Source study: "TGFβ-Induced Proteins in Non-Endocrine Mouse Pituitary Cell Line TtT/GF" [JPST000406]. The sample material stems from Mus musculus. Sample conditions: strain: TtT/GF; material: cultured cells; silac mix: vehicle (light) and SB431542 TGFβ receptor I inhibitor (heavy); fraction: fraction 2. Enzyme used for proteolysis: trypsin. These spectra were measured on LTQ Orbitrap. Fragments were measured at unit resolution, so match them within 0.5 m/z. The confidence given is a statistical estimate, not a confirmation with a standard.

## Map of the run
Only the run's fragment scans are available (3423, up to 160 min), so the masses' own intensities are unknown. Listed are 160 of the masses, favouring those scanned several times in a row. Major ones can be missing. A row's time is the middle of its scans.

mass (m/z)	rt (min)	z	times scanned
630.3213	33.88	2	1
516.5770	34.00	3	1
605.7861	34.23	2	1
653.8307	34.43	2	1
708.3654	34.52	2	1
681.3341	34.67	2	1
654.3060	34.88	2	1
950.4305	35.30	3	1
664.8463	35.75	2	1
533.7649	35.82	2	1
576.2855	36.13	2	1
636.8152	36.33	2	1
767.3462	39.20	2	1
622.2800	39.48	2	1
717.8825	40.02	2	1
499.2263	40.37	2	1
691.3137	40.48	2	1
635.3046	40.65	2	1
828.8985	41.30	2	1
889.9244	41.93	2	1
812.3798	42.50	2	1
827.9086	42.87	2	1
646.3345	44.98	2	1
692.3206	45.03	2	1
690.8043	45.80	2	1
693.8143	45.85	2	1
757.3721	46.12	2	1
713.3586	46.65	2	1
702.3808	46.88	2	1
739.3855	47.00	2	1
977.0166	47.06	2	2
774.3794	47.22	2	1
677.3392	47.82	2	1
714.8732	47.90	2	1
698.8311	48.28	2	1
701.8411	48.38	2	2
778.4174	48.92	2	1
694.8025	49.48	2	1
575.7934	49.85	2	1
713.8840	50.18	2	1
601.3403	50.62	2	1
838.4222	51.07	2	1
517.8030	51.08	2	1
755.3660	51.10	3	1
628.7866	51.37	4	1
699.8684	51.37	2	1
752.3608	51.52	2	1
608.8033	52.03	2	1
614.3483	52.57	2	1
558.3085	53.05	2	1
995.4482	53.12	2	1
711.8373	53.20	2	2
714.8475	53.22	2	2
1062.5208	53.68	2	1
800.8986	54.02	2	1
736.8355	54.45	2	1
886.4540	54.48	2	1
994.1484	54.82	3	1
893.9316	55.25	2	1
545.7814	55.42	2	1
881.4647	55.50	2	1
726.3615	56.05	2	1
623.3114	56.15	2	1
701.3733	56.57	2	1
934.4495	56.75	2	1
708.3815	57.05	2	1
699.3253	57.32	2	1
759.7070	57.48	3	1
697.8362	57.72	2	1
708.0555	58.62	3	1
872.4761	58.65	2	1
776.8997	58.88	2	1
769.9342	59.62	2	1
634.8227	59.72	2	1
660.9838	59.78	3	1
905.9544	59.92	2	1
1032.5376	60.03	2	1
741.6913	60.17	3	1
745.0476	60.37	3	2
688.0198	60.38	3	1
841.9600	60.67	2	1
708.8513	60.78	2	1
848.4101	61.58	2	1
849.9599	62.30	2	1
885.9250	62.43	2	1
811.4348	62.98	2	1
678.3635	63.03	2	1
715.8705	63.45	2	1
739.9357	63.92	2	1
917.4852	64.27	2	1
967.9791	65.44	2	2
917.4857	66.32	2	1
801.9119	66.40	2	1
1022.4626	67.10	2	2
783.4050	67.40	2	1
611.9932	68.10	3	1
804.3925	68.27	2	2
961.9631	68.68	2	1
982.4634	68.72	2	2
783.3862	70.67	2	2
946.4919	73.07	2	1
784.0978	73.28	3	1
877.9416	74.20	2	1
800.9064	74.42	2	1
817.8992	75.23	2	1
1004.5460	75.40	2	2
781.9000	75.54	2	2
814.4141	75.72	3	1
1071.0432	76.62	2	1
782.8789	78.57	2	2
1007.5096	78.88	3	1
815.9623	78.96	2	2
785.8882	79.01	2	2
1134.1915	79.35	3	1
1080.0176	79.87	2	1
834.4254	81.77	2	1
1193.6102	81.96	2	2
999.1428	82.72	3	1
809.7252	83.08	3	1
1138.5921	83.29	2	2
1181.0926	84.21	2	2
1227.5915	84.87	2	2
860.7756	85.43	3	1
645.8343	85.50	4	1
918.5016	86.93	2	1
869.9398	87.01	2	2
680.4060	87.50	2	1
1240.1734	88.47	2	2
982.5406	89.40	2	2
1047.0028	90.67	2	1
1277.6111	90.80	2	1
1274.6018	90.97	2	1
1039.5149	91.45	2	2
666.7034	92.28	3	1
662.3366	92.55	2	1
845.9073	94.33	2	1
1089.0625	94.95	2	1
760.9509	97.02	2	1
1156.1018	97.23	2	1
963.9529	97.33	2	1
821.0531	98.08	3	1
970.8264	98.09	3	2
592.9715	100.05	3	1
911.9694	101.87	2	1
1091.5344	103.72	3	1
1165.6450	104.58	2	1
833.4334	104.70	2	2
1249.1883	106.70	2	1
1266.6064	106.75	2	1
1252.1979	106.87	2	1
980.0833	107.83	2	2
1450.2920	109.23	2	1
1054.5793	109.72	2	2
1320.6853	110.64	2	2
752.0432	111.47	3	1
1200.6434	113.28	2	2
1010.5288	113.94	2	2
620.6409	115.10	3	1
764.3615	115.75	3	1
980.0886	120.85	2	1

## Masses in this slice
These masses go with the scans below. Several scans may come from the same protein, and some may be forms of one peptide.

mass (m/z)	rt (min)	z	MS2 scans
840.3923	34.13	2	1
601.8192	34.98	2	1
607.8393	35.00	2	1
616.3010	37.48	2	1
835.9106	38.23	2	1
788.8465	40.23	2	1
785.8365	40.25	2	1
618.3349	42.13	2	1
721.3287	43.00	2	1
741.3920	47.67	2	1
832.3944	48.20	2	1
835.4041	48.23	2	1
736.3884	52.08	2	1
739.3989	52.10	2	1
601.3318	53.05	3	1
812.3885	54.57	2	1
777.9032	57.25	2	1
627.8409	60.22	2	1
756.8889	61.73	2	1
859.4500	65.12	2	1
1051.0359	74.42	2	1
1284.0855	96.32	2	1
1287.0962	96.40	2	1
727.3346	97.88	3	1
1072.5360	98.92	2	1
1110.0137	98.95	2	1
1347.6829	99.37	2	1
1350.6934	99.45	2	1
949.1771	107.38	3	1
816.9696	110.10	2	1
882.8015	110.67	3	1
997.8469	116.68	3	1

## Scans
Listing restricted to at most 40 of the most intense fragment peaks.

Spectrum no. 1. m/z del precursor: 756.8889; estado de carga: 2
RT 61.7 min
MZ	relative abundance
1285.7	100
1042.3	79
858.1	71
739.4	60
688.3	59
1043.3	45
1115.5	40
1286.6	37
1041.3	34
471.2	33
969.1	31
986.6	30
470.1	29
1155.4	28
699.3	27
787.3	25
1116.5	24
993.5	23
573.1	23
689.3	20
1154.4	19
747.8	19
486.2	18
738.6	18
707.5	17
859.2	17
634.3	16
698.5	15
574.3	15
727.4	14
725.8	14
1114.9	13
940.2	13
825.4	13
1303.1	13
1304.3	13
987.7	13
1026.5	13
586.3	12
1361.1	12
Putative IDs: {"VQGLEQAVDSFEGK(+6.02)": 0.99}
Assigned peaks: {"y4": 486.2, "y5": 573.1, "y6": 688.3, "y6 M+1": 689.3, "y13-H2O++ or a7": 698.5, "y13++": 707.5, "precursor-H2O++": 747.8, "y7": 787.3, "b8": 825.4, "y8": 858.1, "y8 M+1": 859.2, "b9": 940.2, "y9": 986.6, "y9 M+1": 987.7, "y10": 1115.5, "y10 M+1": 1116.5, "y12": 1285.7, "y12 M+1": 1286.6}

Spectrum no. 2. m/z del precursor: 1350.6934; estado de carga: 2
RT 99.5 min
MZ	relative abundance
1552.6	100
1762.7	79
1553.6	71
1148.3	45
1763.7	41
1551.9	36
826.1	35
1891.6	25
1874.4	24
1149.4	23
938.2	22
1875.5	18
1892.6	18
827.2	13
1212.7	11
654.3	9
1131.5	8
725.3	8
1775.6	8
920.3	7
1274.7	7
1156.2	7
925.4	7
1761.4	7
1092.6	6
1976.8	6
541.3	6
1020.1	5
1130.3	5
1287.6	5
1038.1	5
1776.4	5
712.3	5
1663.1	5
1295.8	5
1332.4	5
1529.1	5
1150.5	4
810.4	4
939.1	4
Putative IDs: {"YLLQYQEPIPC(+57.02)EQLVTALC(+57.02)DIK(+6.02)": 0.99}
Assigned peaks: {"y4": 541.3, "y5": 654.3, "y6": 725.3, "y7": 826.1, "y7 M+1": 827.2, "b7-H2O": 920.3, "y8": 925.4, "b7": 938.2, "b7 M+1": 939.1, "b9-H2O": 1130.3, "b9-NH3": 1131.5, "b9": 1148.3, "b9 M+1": 1149.4, "y19++": 1156.2, "y20++": 1212.7, "y13": 1552.6, "y13 M+1": 1553.6, "y15": 1762.7, "y15 M+1": 1763.7, "b14": 1775.6, "y16": 1891.6, "y16 M+1": 1892.6}

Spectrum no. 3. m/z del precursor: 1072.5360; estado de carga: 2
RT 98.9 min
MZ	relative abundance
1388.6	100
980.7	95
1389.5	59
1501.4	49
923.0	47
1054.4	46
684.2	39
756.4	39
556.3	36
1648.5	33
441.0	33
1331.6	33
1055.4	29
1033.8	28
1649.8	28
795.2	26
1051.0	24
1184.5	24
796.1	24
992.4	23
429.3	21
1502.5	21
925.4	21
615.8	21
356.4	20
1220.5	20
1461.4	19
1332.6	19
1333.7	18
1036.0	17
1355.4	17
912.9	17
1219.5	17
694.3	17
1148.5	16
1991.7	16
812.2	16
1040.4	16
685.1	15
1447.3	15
Putative IDs: {"LADPVFIGFC(+57.02)VLQGADC(+57.02)GAK(+6.02)": 0.99}
Assigned peaks: {"y4": 441.0, "y5": 556.3, "y7": 684.2, "y7 M+1": 685.1, "b7": 756.4, "y8-NH3 or b8-H2O": 795.2, "y8": 812.2, "y17++": 923.0, "y9": 925.4, "y18++": 980.7, "y11": 1184.5, "b11": 1219.5, "y12": 1331.6, "y13": 1388.6, "y13 M+1": 1389.5, "b19": 1991.7}

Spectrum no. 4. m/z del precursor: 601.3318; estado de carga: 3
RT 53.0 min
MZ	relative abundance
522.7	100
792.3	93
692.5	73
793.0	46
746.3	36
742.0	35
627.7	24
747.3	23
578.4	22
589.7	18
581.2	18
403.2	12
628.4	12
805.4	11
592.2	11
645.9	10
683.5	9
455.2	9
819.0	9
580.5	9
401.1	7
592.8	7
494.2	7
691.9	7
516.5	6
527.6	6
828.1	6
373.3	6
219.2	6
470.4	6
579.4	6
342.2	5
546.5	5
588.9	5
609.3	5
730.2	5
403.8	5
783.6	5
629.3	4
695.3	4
Putative IDs: {"FATVEVTDK(+6.02)PVDEALR(+6.02)": 0.99}
Assigned peaks: {"b2": 219.2, "b4-H2O": 401.1, "y7++": 403.2, "y8++": 470.4, "y4": 494.2, "y10++": 578.4, "y5-NH3": 592.2, "y5": 609.3, "y11++": 627.7, "b12-H2O++": 645.9, "y12-H2O++": 683.5, "y12++": 692.5, "y13++": 742.0, "b14-H2O++ or b14-NH3++": 746.3, "y14++": 792.3, "y7": 805.4, "y15-H2O++": 819.0, "y15++": 828.1}

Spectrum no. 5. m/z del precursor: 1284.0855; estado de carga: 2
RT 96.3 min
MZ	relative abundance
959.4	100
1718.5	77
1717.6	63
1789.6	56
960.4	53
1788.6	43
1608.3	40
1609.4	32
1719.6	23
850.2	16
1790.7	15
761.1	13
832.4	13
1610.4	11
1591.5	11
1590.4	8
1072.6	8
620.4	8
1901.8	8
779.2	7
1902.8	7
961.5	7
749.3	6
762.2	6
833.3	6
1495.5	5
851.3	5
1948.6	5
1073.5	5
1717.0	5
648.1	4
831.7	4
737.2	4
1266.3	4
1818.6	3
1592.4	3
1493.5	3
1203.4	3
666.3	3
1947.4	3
Putative IDs: {"C(+57.02)GETAFIAPQC(+57.02)EMIPIEWVC(+57.02)R": 0.90}
Assigned peaks: {"y4": 620.4, "b6-H2O": 648.1, "b6": 666.3, "y5": 749.3, "b7-H2O": 761.1, "b7-H2O M+1": 762.2, "b7": 779.2, "b8-H2O": 832.4, "b8-H2O M+1": 833.3, "b8": 850.2, "b8 M+1": 851.3, "y7": 959.4, "y7 M+1": 960.4, "y8": 1072.6, "y8 M+1": 1073.5, "y9": 1203.4, "b13": 1495.5, "b14-H2O": 1590.4, "b14-NH3": 1591.5, "b14-NH3 M+1": 1592.4, "b14": 1608.3, "b14 M+1": 1609.4, "y13": 1717.6, "y13 M+1": 1718.5, "y14": 1788.6, "y14 M+1": 1789.6, "b16": 1818.6, "y15": 1901.8, "y15 M+1": 1902.8}

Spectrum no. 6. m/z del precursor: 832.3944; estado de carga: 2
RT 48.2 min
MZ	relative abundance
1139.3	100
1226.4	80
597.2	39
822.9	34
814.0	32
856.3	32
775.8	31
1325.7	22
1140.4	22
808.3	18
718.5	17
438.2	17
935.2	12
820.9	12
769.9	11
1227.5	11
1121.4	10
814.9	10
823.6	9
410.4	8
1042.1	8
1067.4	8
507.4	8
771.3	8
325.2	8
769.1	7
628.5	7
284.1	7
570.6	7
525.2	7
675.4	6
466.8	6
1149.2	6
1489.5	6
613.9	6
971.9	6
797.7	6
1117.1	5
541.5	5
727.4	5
Putative IDs: {"LPQVSPADSGDYVC(+57.02)R": 0.99}
Assigned peaks: {"b4": 438.2, "b5": 525.2, "y10++": 570.6, "y4": 597.2, "y11++": 613.9, "b7-H2O": 675.4, "y13-H2O++": 718.5, "y13++": 727.4, "y6": 769.1, "y14++": 775.8, "b8": 808.3, "precursor-H2O++": 823.6, "y7": 856.3, "b11": 1067.4, "y10-H2O": 1121.4, "y10": 1139.3, "y10 M+1": 1140.4, "y11": 1226.4, "y11 M+1": 1227.5, "b14": 1489.5}

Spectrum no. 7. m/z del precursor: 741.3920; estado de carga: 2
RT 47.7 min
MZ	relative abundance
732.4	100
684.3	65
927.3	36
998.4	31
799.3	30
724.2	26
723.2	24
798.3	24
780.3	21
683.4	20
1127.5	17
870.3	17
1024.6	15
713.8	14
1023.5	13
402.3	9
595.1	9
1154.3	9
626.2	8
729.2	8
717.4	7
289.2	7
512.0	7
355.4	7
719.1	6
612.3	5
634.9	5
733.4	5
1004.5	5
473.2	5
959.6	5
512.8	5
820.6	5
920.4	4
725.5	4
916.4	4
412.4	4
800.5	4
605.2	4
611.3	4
Putative IDs: {"QLLEAGADPNALNR": 0.99}
Assigned peaks: {"y2": 289.2, "b3": 355.4, "y3": 402.3, "y4": 473.2, "b6-NH3": 595.1, "b6": 612.3, "b7": 683.4, "y6": 684.3, "precursor-H2O++": 732.4, "b8-H2O": 780.3, "b8": 798.3, "y7": 799.3, "y7 M+1": 800.5, "y8": 870.3, "y9": 927.3, "y10": 998.4, "y11": 1127.5}

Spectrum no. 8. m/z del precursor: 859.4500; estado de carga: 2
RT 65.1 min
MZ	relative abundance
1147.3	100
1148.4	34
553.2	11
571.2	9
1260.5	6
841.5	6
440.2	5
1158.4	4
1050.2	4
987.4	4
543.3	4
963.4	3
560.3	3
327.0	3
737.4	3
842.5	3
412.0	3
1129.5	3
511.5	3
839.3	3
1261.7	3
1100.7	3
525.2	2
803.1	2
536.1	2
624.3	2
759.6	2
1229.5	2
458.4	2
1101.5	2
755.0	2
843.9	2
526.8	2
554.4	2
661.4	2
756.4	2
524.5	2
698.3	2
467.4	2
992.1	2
Putative IDs: {"ESAGLIPSPELQEWR(+6.02)": 0.90}
Assigned peaks: {"b4-H2O": 327.0, "b5-H2O": 440.2, "a6": 543.3, "b6-H2O": 553.2, "b6": 571.2, "y4": 624.3, "y8": 1050.2, "y9-H2O": 1129.5, "y9": 1147.3, "y9 M+1": 1148.4, "y10": 1260.5, "y10 M+1": 1261.7}

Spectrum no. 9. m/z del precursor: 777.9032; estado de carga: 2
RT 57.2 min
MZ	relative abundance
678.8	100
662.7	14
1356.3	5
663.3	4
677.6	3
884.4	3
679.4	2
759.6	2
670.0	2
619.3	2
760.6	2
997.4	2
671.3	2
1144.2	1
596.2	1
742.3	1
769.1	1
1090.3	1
Putative IDs: {"VVPDFIC(+57.02)QGGDITK(+6.02)": 0.90}
Assigned peaks: {"y6": 596.2, "y12-H2O++": 670.0, "b6": 671.3, "y12++": 678.8, "y8": 884.4}

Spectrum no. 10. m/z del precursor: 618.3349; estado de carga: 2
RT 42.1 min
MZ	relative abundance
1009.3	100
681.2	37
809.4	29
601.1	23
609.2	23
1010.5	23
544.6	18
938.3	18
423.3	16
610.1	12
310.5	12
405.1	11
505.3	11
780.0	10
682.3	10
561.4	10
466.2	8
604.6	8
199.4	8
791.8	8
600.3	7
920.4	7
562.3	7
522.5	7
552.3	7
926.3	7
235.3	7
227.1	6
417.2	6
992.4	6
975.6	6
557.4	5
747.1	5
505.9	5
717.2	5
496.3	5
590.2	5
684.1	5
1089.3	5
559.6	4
Putative IDs: {"LLAEQEELER(+6.02)": 0.99}
Assigned peaks: {"b2": 227.1, "y2": 310.5, "y6++ or y3-H2O": 405.1, "y3": 423.3, "y8++": 505.3, "y4": 552.3, "precursor-H2O++": 609.2, "y5": 681.2, "y5 M+1": 682.3, "b6": 684.1, "y6": 809.4, "y7-H2O": 920.4, "b8": 926.3, "y7": 938.3, "y8-NH3": 992.4, "y8": 1009.3, "y8 M+1": 1010.5}

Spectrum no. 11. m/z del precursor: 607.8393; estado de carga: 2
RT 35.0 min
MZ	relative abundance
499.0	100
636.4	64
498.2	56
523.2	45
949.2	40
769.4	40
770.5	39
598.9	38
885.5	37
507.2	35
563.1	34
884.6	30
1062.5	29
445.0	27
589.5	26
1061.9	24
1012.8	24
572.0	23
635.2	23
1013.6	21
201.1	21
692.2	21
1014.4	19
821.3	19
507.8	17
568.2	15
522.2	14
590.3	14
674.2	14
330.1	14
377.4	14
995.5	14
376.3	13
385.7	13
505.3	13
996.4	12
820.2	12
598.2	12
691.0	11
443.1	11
Putative IDs: {"AEEDK(+6.02)LEQIK(+6.02)": 0.99}
Assigned peaks: {"b2": 201.1, "b3": 330.1, "y3-H2O": 376.3, "y6++": 385.7, "y7++": 443.1, "b4": 445.0, "y4-H2O": 505.3, "y8++": 507.8, "y4": 523.2, "precursor-H2O++": 598.9, "y5": 636.4, "b6-H2O": 674.2, "b6": 692.2, "b7": 821.3, "y7": 885.5, "b8": 949.2, "b9": 1062.5}

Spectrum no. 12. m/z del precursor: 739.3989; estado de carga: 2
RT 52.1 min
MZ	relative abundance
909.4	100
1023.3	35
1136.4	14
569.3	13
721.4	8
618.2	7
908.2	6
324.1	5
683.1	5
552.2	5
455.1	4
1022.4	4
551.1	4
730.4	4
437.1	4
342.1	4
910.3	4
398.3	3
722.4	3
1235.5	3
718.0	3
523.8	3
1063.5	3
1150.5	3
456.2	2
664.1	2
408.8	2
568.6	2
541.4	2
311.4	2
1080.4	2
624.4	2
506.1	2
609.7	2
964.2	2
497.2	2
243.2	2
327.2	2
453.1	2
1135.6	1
Putative IDs: {"ELVLNPEGEVSSAK(+6.02)": 0.99}
Assigned peaks: {"b3-H2O": 324.1, "b4-H2O": 437.1, "b4": 455.1, "y5": 497.2, "b5-H2O": 551.1, "b5-NH3": 552.2, "y11++": 568.6, "b5": 569.3, "y12++": 618.2, "y7": 683.1, "precursor-H2O++": 730.4, "y9": 909.4, "y9 M+1": 910.3, "y10": 1023.3, "b10-NH3": 1063.5, "b10": 1080.4, "y11": 1136.4, "b11-NH3": 1150.5, "y12": 1235.5}

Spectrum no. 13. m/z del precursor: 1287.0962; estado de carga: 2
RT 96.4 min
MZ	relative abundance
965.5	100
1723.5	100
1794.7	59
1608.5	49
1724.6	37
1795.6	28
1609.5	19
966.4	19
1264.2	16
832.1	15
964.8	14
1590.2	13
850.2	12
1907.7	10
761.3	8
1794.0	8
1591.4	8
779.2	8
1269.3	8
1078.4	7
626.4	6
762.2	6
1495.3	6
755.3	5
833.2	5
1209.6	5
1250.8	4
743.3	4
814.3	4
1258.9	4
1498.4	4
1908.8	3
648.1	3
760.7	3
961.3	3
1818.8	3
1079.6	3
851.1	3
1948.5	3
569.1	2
Against scan 5, this peptide measures about 6.02 Da heavier. Shared peaks include that scan's b7, b8, b14 and b16. Moved by the same mass: that scan's y5 to 755.3, y7 to 965.5, y8 to 1078.4, y9 to 1209.6, y13 to 1723.5.
Putative IDs: {"C(+57.02)GETAFIAPQC(+57.02)EMIPIEWVC(+57.02)R(+6.02)": 0.99}
Assigned peaks: {"b6-H2O": 648.1, "y5": 755.3, "b7": 779.2, "b8-H2O": 832.1, "b8-H2O M+1": 833.2, "b8": 850.2, "b8 M+1": 851.1, "y7": 965.5, "y7 M+1": 966.4, "y8": 1078.4, "y8 M+1": 1079.6, "y9": 1209.6, "y11": 1498.4, "b14": 1608.5, "b14 M+1": 1609.5, "y13": 1723.5, "y13 M+1": 1724.6, "y14": 1794.7, "y14 M+1": 1795.6, "b16": 1818.8, "y15": 1907.7, "y15 M+1": 1908.8}

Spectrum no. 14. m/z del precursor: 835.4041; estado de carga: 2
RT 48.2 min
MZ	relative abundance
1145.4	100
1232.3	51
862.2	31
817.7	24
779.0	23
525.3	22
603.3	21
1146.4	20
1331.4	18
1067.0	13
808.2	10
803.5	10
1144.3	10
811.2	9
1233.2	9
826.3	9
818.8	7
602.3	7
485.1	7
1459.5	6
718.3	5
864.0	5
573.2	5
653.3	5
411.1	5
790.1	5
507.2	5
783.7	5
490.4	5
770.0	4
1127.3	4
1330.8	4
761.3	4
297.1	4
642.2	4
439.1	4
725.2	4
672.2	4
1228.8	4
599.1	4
Against scan 6, this peptide measures about 6.02 Da heavier. The peaks in common include that scan's b5 and b8. Shifted by that mass, divided by the ion's charge: scan 6's y4 to 603.3, y7 to 862.2, y10 to 1145.4, y10++ to 573.2, y11 to 1232.3.
Putative IDs: {"LPQVSPADSGDYVC(+57.02)R(+6.02)": 0.99}
Assigned peaks: {"b5-H2O": 507.2, "b5": 525.3, "y10++": 573.2, "y4": 603.3, "y5": 718.3, "y14++": 779.0, "b8-H2O": 790.1, "b8": 808.2, "precursor-H2O++": 826.3, "y7": 862.2, "y10-H2O": 1127.3, "y10": 1145.4, "y10 M+1": 1146.4, "y11": 1232.3, "y11 M+1": 1233.2, "y12": 1331.4, "y13": 1459.5}

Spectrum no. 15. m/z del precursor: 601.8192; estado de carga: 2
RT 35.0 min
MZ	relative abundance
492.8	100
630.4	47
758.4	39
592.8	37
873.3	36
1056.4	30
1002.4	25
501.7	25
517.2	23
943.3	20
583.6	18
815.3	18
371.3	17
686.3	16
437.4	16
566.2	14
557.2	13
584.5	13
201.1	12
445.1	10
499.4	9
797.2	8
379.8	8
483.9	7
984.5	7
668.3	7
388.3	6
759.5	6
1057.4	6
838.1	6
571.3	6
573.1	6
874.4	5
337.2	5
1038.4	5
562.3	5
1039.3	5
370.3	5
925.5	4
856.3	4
Relative to scan 11, this peptide measures about 12.04 Da lighter. Recurring here: that scan's b2 and b4. Moved by the same mass, divided by the ion's charge: scan 11's y6++ to 379.8, y7 to 873.3, y7++ to 437.4, y8++ to 501.7.
Putative IDs: {"AEEDKLEQIK": 0.99}
Assigned peaks: {"b2": 201.1, "y3-H2O": 370.3, "y6++": 379.8, "y3": 388.3, "y7++": 437.4, "b4": 445.1, "y8-H2O++": 492.8, "y8++": 501.7, "y4": 517.2, "y9-H2O++": 557.2, "y9++": 566.2, "b5": 573.1, "precursor-H2O++": 592.8, "y5": 630.4, "b6-H2O": 668.3, "b6": 686.3, "y6": 758.4, "y6 M+1": 759.5, "b7-H2O": 797.2, "b7": 815.3, "y7-NH3": 856.3, "y7": 873.3, "y7 M+1": 874.4, "b8-H2O": 925.5, "b8": 943.3, "y8-H2O": 984.5, "y8": 1002.4, "b9-H2O": 1038.4, "b9": 1056.4, "b9 M+1": 1057.4}

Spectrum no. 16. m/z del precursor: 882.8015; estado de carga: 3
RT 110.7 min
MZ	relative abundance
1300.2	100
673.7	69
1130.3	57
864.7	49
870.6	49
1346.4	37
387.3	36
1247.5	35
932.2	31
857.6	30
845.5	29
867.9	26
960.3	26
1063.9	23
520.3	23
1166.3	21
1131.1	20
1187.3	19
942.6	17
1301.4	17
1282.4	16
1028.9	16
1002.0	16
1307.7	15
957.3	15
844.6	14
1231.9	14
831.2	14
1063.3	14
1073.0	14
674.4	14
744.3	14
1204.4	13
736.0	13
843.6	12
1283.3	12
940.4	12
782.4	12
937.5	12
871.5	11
Putative IDs: {"QFLLAAEAIDDIPFGITSNSGVFSK(+6.02)": 0.90}
Assigned peaks: {"y3 or b7++": 387.3, "y13++": 673.7, "y7": 744.3, "y8": 831.2, "y16++": 845.5, "b16++": 857.6, "y9": 932.2, "y18++": 937.5, "b9-NH3": 940.4, "b9": 957.3, "y19++": 1002.0, "y21-H2O++": 1063.9, "y21++": 1073.0, "b22++": 1130.3, "b11": 1187.3, "b23++": 1204.4, "b24++": 1247.5, "b12-H2O": 1282.4, "b12-H2O M+1": 1283.3, "b12": 1300.2, "b12 M+1": 1301.4, "y13": 1346.4}

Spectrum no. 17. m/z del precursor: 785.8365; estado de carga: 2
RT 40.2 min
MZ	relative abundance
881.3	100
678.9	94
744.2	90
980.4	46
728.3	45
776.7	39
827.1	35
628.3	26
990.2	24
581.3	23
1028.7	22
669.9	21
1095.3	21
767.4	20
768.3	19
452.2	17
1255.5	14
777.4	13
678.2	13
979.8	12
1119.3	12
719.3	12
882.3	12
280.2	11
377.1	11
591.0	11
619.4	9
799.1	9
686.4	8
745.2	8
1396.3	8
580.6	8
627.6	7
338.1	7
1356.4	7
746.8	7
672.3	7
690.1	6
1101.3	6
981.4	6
Putative IDs: {"DVTC(+57.02)DVHYENYR": 0.99}
Assigned peaks: {"y2": 338.1, "y3": 452.2, "y4": 581.3, "b5": 591.0, "y9-H2O++": 619.4, "y9++": 628.3, "y10-H2O++": 669.9, "b6-H2O": 672.3, "y10++": 678.9, "b6": 690.1, "y11-H2O++": 719.3, "y11++": 728.3, "y5": 744.2, "y5 M+1": 745.2, "precursor-H2O++": 776.7, "b7": 827.1, "y6": 881.3, "y6 M+1": 882.3, "y7": 980.4, "y7 M+1": 981.4, "b8": 990.2, "y8": 1095.3, "b9-H2O": 1101.3, "b9": 1119.3, "y9": 1255.5, "y10": 1356.4, "b11": 1396.3}

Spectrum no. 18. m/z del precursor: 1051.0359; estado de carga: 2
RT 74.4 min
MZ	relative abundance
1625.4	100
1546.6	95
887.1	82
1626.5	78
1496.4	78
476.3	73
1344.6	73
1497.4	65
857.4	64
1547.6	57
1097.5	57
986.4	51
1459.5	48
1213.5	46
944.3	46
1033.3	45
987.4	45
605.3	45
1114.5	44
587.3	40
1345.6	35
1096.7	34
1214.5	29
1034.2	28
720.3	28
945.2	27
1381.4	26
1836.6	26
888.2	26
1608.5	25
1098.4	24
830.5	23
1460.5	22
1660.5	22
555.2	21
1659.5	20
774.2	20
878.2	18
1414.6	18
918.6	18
Putative IDs: {"ELQALSRQPAEMAAELGMR": 0.90}
Assigned peaks: {"y4": 476.3, "b5": 555.2, "y5": 605.3, "y14++": 774.2, "y15++": 830.5, "y8": 878.2, "y18++": 986.4, "y13": 1459.5, "y13 M+1": 1460.5, "b14": 1496.4, "b14 M+1": 1497.4, "y14": 1546.6, "y14 M+1": 1547.6, "b15-NH3": 1608.5, "b15": 1625.4, "b15 M+1": 1626.5, "y15": 1659.5, "y15 M+1": 1660.5}

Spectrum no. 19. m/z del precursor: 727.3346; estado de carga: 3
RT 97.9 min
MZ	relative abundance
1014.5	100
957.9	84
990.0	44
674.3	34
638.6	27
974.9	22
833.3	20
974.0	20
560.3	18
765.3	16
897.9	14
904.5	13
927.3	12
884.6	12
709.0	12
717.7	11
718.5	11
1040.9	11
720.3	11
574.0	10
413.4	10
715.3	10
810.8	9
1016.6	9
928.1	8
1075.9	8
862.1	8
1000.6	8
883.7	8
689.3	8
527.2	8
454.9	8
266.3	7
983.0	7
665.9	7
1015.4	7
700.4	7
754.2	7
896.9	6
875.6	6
Putative IDs: {"MTPGC(+57.02)EAEAEAEALC(+57.02)FFIK(+6.02)": 0.99}
Assigned peaks: {"y2": 266.3, "y3": 413.4, "y4": 560.3, "b11++": 574.0, "b12++": 638.6, "b13++": 674.3, "y12++": 717.7, "y5": 720.3, "b15++": 810.8, "y6": 833.3, "b16++": 884.6, "y7": 904.5, "b17++": 957.9, "y17++": 974.9, "b18++": 1014.5}

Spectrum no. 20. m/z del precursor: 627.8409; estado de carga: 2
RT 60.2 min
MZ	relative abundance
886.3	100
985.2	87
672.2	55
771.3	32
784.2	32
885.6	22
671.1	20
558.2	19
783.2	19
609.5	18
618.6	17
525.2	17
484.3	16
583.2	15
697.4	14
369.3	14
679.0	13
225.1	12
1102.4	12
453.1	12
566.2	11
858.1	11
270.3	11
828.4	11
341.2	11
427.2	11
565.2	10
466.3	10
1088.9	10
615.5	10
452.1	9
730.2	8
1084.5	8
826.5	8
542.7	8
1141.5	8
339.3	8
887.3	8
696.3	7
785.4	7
Putative IDs: {"LGVVDVFQEDK(+6.02)": 0.99}
Assigned peaks: {"b3": 270.3, "a4": 341.2, "b4": 369.3, "b5-H2O": 466.3, "b5": 484.3, "y4": 525.2, "y9++": 542.7, "b6-H2O": 565.2, "b6": 583.2, "precursor-H2O++": 618.6, "y5": 672.2, "b7": 730.2, "y6": 771.3, "b8": 858.1, "y7": 886.3, "y7 M+1": 887.3, "y8": 985.2, "y9": 1084.5, "b10": 1102.4, "y10": 1141.5}

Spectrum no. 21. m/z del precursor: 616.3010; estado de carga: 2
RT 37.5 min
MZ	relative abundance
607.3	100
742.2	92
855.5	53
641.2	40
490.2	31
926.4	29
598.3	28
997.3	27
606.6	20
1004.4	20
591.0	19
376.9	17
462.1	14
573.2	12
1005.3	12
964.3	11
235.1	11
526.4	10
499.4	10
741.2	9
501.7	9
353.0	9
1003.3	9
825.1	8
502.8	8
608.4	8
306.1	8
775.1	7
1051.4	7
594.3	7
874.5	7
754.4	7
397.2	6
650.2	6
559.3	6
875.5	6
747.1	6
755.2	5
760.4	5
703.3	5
Putative IDs: {"AYAALTDEESR(+6.02)": 0.99}
Assigned peaks: {"b2": 235.1, "b3": 306.1, "b4": 376.9, "y3": 397.2, "b5": 490.2, "y9++": 499.4, "y4": 526.4, "b6-H2O": 573.2, "b6": 591.0, "precursor-H2O++": 607.3, "y5": 641.2, "y6": 742.2, "y7": 855.5, "y8": 926.4, "b9": 964.3, "y9": 997.3, "b10": 1051.4}

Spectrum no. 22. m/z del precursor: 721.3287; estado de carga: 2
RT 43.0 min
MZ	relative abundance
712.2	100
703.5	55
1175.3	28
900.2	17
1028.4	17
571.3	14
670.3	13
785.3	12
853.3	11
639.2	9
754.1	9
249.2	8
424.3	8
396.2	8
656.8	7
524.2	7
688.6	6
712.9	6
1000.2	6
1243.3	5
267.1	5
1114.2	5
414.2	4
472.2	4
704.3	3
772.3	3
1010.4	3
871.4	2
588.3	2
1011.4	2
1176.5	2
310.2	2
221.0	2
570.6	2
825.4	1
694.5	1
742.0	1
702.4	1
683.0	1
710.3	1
Putative IDs: {"EHFQDDVFNER(+6.02)": 0.99}
Assigned peaks: {"b2-H2O": 249.2, "b2": 267.1, "y2": 310.2, "b3-H2O": 396.2, "b3": 414.2, "y3": 424.3, "b4-H2O": 524.2, "y4": 571.3, "y9++": 588.3, "b5-H2O": 639.2, "y10++": 656.8, "y5": 670.3, "precursor-H2O++": 712.2, "b6-H2O": 754.1, "b6": 772.3, "y6": 785.3, "b7-H2O": 853.3, "b7": 871.4, "y7": 900.2, "b8-H2O": 1000.2, "y8-H2O": 1010.4, "y8": 1028.4, "y9": 1175.3, "y9 M+1": 1176.5, "b10-H2O": 1243.3}

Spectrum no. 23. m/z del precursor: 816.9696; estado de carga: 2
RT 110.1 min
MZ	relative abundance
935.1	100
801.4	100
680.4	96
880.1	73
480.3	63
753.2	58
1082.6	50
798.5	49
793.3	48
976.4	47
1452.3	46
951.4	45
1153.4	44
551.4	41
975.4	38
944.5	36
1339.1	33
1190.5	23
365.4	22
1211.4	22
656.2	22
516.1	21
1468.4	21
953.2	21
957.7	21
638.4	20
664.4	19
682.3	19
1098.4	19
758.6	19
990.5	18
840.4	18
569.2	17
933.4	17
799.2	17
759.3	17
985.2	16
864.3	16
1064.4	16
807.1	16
Putative IDs: {"AALLAELASLEADALR(+6.02)": 0.99}
Assigned peaks: {"y3": 365.4, "y4": 480.3, "y5": 551.4, "b6": 569.2, "b7-H2O": 664.4, "y6": 680.4, "b7": 682.3, "b8": 753.2, "y7": 793.3, "b9": 840.4, "y8": 880.1, "y9-H2O": 933.4, "y9": 951.4, "y10": 1064.4, "b11": 1082.6, "b12": 1153.4}

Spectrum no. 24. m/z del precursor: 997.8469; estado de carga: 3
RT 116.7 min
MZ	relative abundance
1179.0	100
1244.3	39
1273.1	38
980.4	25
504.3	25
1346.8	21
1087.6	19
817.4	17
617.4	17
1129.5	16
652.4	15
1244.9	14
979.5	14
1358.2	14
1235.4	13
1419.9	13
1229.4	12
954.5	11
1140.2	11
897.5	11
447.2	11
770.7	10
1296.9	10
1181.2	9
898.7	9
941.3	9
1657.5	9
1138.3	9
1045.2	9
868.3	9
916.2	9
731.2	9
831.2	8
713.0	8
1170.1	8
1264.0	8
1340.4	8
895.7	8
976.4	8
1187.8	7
Putative IDs: {"TGPAATTLSDTAAAESLVDSSEVTVIGFFK(+6.02)": 0.90}
Assigned peaks: {"y3": 447.2, "y4": 504.3, "y5": 617.4, "b17-H2O++": 770.7, "y7 or y15++": 817.4, "b10-H2O": 897.5, "y19-H2O++": 979.5, "b12 or y21-H2O++": 1087.6, "b24-H2O++": 1129.5, "b24++": 1138.3, "y22++": 1140.2, "b25-H2O++": 1179.0, "b14": 1229.4, "b26++": 1244.3, "b27-H2O++": 1264.0, "b27++": 1273.1, "b15-H2O": 1340.4, "b28++": 1346.8}

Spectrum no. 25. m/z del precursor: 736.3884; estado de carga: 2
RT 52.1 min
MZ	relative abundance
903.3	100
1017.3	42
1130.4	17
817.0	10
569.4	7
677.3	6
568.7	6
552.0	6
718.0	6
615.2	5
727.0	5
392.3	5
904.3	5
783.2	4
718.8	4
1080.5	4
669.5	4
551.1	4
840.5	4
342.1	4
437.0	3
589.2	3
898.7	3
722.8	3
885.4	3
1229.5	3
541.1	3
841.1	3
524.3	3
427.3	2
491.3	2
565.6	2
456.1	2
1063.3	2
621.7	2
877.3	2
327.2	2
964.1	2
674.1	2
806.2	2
Compared with scan 12, this peptide measures about 6.02 Da lighter. Shared peaks include that scan's b5 and b10. Moved by the same mass: scan 12's y5 to 491.3, y7 to 677.3, y9 to 903.3, y10 to 1017.3, y11 to 1130.4.
Putative IDs: {"ELVLNPEGEVSSAK": 0.99}
Assigned peaks: {"b3": 342.1, "y4": 392.3, "a4": 427.3, "y5": 491.3, "b5-H2O": 551.1, "b5": 569.4, "y7": 677.3, "y8": 806.2, "y9-H2O": 885.4, "y9": 903.3, "y9 M+1": 904.3, "y10": 1017.3, "b10": 1080.5, "y11": 1130.4, "y12": 1229.5}

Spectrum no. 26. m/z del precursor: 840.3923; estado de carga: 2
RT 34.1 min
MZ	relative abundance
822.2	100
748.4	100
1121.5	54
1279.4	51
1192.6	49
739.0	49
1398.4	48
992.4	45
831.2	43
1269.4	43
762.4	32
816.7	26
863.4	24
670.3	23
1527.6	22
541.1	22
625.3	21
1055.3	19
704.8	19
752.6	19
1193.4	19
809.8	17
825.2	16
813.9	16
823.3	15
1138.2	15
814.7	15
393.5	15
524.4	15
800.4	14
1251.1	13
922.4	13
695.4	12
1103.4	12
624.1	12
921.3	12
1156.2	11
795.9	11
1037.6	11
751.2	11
Putative IDs: {"SPSESAEETHTLEEK(+6.02)": 0.99}
Assigned peaks: {"y4": 524.4, "b6-H2O": 541.1, "y5": 625.3, "b7-H2O": 670.3, "y12++": 704.8, "y13++": 748.4, "y6": 762.4, "precursor-H2O++": 831.2, "y7": 863.4, "y8": 992.4, "b10": 1055.3, "y9-H2O": 1103.4, "y9": 1121.5, "b11-H2O": 1138.2, "y10": 1192.6, "y10 M+1": 1193.4, "b12": 1269.4, "y11": 1279.4, "b13": 1398.4, "b14": 1527.6}

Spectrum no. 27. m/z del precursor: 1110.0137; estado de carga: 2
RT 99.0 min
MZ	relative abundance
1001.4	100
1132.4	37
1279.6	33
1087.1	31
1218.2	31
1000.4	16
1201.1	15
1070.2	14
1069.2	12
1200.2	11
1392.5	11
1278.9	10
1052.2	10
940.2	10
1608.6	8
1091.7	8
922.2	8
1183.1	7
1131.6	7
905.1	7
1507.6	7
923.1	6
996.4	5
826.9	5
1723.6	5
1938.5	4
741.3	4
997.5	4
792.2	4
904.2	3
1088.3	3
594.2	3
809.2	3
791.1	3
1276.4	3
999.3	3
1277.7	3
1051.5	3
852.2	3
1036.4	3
Putative IDs: {"MSNYDTDLFMPYFEAIQK(+6.02)": 0.99}
Assigned peaks: {"y5": 594.2, "y6": 741.3, "b7-H2O": 809.2, "b7": 826.9, "y7": 904.2, "b8-H2O": 922.2, "b8": 940.2, "y8": 1001.4, "b9-H2O": 1069.2, "b9-NH3": 1070.2, "b9": 1087.1, "y9": 1132.4, "b10-H2O": 1200.2, "b10-NH3": 1201.1, "b10": 1218.2, "y10": 1279.6, "y11": 1392.5, "y12": 1507.6, "y13": 1608.6, "y14": 1723.6, "b16": 1938.5}

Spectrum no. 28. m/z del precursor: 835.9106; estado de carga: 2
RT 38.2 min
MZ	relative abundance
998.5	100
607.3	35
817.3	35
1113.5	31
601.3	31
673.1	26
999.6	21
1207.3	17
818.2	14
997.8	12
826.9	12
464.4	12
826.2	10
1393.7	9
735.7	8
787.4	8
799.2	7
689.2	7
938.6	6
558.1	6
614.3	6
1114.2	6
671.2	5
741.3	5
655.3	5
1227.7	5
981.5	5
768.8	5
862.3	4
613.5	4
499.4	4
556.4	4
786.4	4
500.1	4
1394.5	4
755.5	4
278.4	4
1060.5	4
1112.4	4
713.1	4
Putative IDs: {"AEEDIDPNSVHSVPR(+6.02)": 0.99}
Assigned peaks: {"y4": 464.4, "b5": 558.1, "y5": 601.3, "b6-H2O": 655.3, "y12++": 671.2, "b6": 673.1, "y13++": 735.7, "y7": 787.4, "precursor-H2O++": 826.9, "y9-NH3": 981.5, "y9": 998.5, "y9 M+1": 999.6, "y10": 1113.5, "b11": 1207.3, "b13": 1393.7, "b13 M+1": 1394.5}

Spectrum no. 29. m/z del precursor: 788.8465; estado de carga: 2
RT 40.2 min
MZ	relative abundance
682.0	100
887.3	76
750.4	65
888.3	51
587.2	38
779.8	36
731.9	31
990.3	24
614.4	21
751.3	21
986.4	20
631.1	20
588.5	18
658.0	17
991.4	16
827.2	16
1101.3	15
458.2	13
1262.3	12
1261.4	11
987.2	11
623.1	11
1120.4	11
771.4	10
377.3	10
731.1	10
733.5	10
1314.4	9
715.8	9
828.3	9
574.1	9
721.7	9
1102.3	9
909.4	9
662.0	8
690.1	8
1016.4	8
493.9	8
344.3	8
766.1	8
Relative to scan 17, this peptide measures about 6.02 Da heavier. Recurring here: scan 17's b7 and b8. Moved by the same mass: that scan's y2 to 344.3, y3 to 458.2, y4 to 587.2, y5 to 750.4, y6 to 887.3.
Putative IDs: {"DVTC(+57.02)DVHYENYR(+6.02)": 0.99}
Assigned peaks: {"y2": 344.3, "y3": 458.2, "y7++": 493.9, "b5-NH3": 574.1, "y4": 587.2, "y9++": 631.1, "y10++": 682.0, "y5": 750.4, "y5 M+1": 751.3, "precursor-H2O++": 779.8, "b7": 827.2, "b7 M+1": 828.3, "y6": 887.3, "y6 M+1": 888.3, "y7": 986.4, "y7 M+1": 987.2, "b8": 990.3, "b8 M+1": 991.4, "b9-H2O or y8": 1101.3, "y9": 1261.4}

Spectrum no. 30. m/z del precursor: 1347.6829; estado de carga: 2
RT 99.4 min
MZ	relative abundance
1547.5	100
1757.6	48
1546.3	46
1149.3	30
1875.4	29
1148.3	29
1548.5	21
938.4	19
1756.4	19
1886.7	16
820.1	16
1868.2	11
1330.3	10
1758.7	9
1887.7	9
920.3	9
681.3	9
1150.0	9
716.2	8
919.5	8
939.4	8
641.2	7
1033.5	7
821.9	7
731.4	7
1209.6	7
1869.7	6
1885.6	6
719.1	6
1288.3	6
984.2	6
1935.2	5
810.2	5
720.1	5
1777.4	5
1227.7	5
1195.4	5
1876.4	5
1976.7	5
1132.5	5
Relative to scan 2, the neutral mass is about 6.02 Da lighter. Shared peaks include that scan's b7 and b9. Moved by the same mass: that scan's y6 to 719.1, y7 to 820.1, y8 to 919.5, y13 to 1546.3, y16 to 1885.6.
Putative IDs: {"YLLQYQEPIPC(+57.02)EQLVTALC(+57.02)DIK": 0.90}
Assigned peaks: {"b5": 681.3, "y12-H2O++": 716.2, "y6": 719.1, "y7": 820.1, "y8": 919.5, "b7-H2O": 920.3, "b7": 938.4, "b7 M+1": 939.4, "b9": 1148.3, "y20++": 1209.6, "y13": 1546.3, "b14-H2O": 1757.6, "y16": 1885.6}

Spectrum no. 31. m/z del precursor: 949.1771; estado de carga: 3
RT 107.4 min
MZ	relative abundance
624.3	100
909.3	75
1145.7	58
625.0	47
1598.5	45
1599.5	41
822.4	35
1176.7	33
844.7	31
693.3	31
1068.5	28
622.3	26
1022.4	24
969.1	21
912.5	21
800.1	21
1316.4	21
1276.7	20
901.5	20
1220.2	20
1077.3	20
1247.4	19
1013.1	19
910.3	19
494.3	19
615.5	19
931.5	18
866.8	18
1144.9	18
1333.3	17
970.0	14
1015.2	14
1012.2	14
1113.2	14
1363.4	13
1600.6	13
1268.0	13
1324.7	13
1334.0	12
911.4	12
Putative IDs: {"LTDNIFLEVLHSTDPQLSEAQSILR(+6.02)": 0.99}
Assigned peaks: {"y4": 494.3, "y5": 622.3, "y11++": 624.3, "y6": 693.3, "b14++": 800.1, "y7": 822.4, "y15++": 844.7, "y16++": 901.5, "y8": 909.3, "y8 M+1": 910.3, "b16++": 912.5, "b17++": 969.1, "b18++": 1012.2, "y18++": 1015.2, "y9": 1022.4, "b19-NH3++ or b19-H2O++": 1068.5, "b19++": 1077.3, "y20++": 1144.9, "b21++": 1176.7, "b22++": 1220.2, "y11": 1247.4, "b23-NH3++ or b23-H2O++": 1268.0, "b23++": 1276.7, "y23++": 1316.4, "b24++": 1333.3, "b14": 1598.5, "b14 M+1": 1599.5}

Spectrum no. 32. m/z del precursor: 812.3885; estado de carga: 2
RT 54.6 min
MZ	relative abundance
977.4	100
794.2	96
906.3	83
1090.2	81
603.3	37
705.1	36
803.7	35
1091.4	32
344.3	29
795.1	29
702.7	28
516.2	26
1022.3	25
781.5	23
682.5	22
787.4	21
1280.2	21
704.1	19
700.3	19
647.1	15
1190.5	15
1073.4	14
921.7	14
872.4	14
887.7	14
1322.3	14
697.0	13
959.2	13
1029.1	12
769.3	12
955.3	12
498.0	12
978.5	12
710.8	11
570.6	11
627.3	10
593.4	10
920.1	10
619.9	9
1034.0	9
Putative IDs: {"TLSTMIASDTSGDYR(+6.02)": 0.99}
Assigned peaks: {"y2": 344.3, "y4 or b5-H2O": 516.2, "y5": 603.3, "b6": 647.1, "b7-H2O": 700.3, "y6": 704.1, "y13++": 705.1, "b8-H2O": 787.4, "precursor-H2O++": 803.7, "y8": 906.3, "y9": 977.4, "y9 M+1": 978.5, "y10-NH3": 1073.4, "y10": 1090.2, "y10 M+1": 1091.4, "y12": 1322.3}

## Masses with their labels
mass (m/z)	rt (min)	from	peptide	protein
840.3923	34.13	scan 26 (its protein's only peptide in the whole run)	SPSESAEETHTLEEK(+6.02)	Ranbp3 (rests on one peptide)
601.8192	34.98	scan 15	AEEDKLEQIK	P4ha1
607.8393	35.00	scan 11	AEEDK(+6.02)LEQIK(+6.02)	P4ha1
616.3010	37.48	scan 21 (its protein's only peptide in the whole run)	AYAALTDEESR(+6.02)	Sec63 (rests on one peptide)
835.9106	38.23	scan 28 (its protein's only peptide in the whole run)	AEEDIDPNSVHSVPR(+6.02)	Fbln2 (rests on one peptide)
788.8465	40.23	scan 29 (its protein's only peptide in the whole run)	DVTC(+57.02)DVHYENYR(+6.02)	Septin5 (rests on one peptide)
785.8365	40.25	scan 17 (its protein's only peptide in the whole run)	DVTC(+57.02)DVHYENYR	Septin5 (rests on one peptide)
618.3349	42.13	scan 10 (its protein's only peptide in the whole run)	LLAEQEELER(+6.02)	Swap70 (rests on one peptide)
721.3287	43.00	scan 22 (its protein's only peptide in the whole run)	EHFQDDVFNER(+6.02)	Nampt (rests on one peptide)
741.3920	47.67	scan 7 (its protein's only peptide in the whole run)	QLLEAGADPNALNR	Cdkn2b (rests on one peptide)
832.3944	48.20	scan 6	LPQVSPADSGDYVC(+57.02)R	a variant or close relative of Hspg2
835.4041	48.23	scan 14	LPQVSPADSGDYVC(+57.02)R(+6.02)	a variant or close relative of Hspg2
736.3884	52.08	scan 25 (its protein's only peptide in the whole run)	ELVLNPEGEVSSAK	Rbm12 (rests on one peptide)
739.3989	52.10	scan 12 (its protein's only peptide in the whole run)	ELVLNPEGEVSSAK(+6.02)	Rbm12 (rests on one peptide)
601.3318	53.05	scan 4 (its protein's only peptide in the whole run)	FATVEVTDK(+6.02)PVDEALR(+6.02)	Hebp1 (rests on one peptide)
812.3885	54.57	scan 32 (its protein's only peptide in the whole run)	TLSTMIASDTSGDYR(+6.02)	Anxa7 (rests on one peptide)
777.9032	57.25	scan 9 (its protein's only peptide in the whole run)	VVPDFIC(+57.02)QGGDITK(+6.02)	Ranbp2 (rests on one peptide)
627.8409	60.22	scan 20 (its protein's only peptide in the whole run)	LGVVDVFQEDK(+6.02)	Serpinb9 (rests on one peptide)
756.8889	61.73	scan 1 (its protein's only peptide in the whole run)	VQGLEQAVDSFEGK(+6.02)	Bag3 (rests on one peptide)
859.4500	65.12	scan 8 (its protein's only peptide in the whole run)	ESAGLIPSPELQEWR(+6.02)	Mpp1 (rests on one peptide)
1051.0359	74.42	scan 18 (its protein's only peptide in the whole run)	ELQALSRQPAEMAAELGMR	Plekhj1 (rests on one peptide)
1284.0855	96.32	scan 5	C(+57.02)GETAFIAPQC(+57.02)EMIPIEWVC(+57.02)R	Paics
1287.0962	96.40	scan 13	C(+57.02)GETAFIAPQC(+57.02)EMIPIEWVC(+57.02)R(+6.02)	Paics
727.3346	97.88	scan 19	MTPGC(+57.02)EAEAEAEALC(+57.02)FFIK(+6.02)	Fasn
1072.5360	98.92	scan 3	LADPVFIGFC(+57.02)VLQGADC(+57.02)GAK(+6.02)	Uap1l1
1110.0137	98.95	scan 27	MSNYDTDLFMPYFEAIQK(+6.02)	Aars1
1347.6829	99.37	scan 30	YLLQYQEPIPC(+57.02)EQLVTALC(+57.02)DIK	Psma4
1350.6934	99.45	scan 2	YLLQYQEPIPC(+57.02)EQLVTALC(+57.02)DIK(+6.02)	Psma4
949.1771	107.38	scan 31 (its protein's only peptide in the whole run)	LTDNIFLEVLHSTDPQLSEAQSILR(+6.02)	Samhd1 (rests on one peptide)
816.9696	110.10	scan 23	AALLAELASLEADALR(+6.02)	Uap1l1
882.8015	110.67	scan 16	QFLLAAEAIDDIPFGITSNSGVFSK(+6.02)	P4hb
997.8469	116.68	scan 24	TGPAATTLSDTAAAESLVDSSEVTVIGFFK(+6.02)	P4hb

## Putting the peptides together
- Scans 3 and 23: 2 peptides of UDP-N-acetylhexosamine pyrophosphorylase-like protein 1 (Uap1l1, Q3TW96). These scans cover residues 32-47 and 262-281 of its 507 residues.
- Scans 16 and 24: 2 peptides of Protein disulfide-isomerase (P4hb, P09103). These scans cover residues 135-164 and 173-197 of its 509 residues.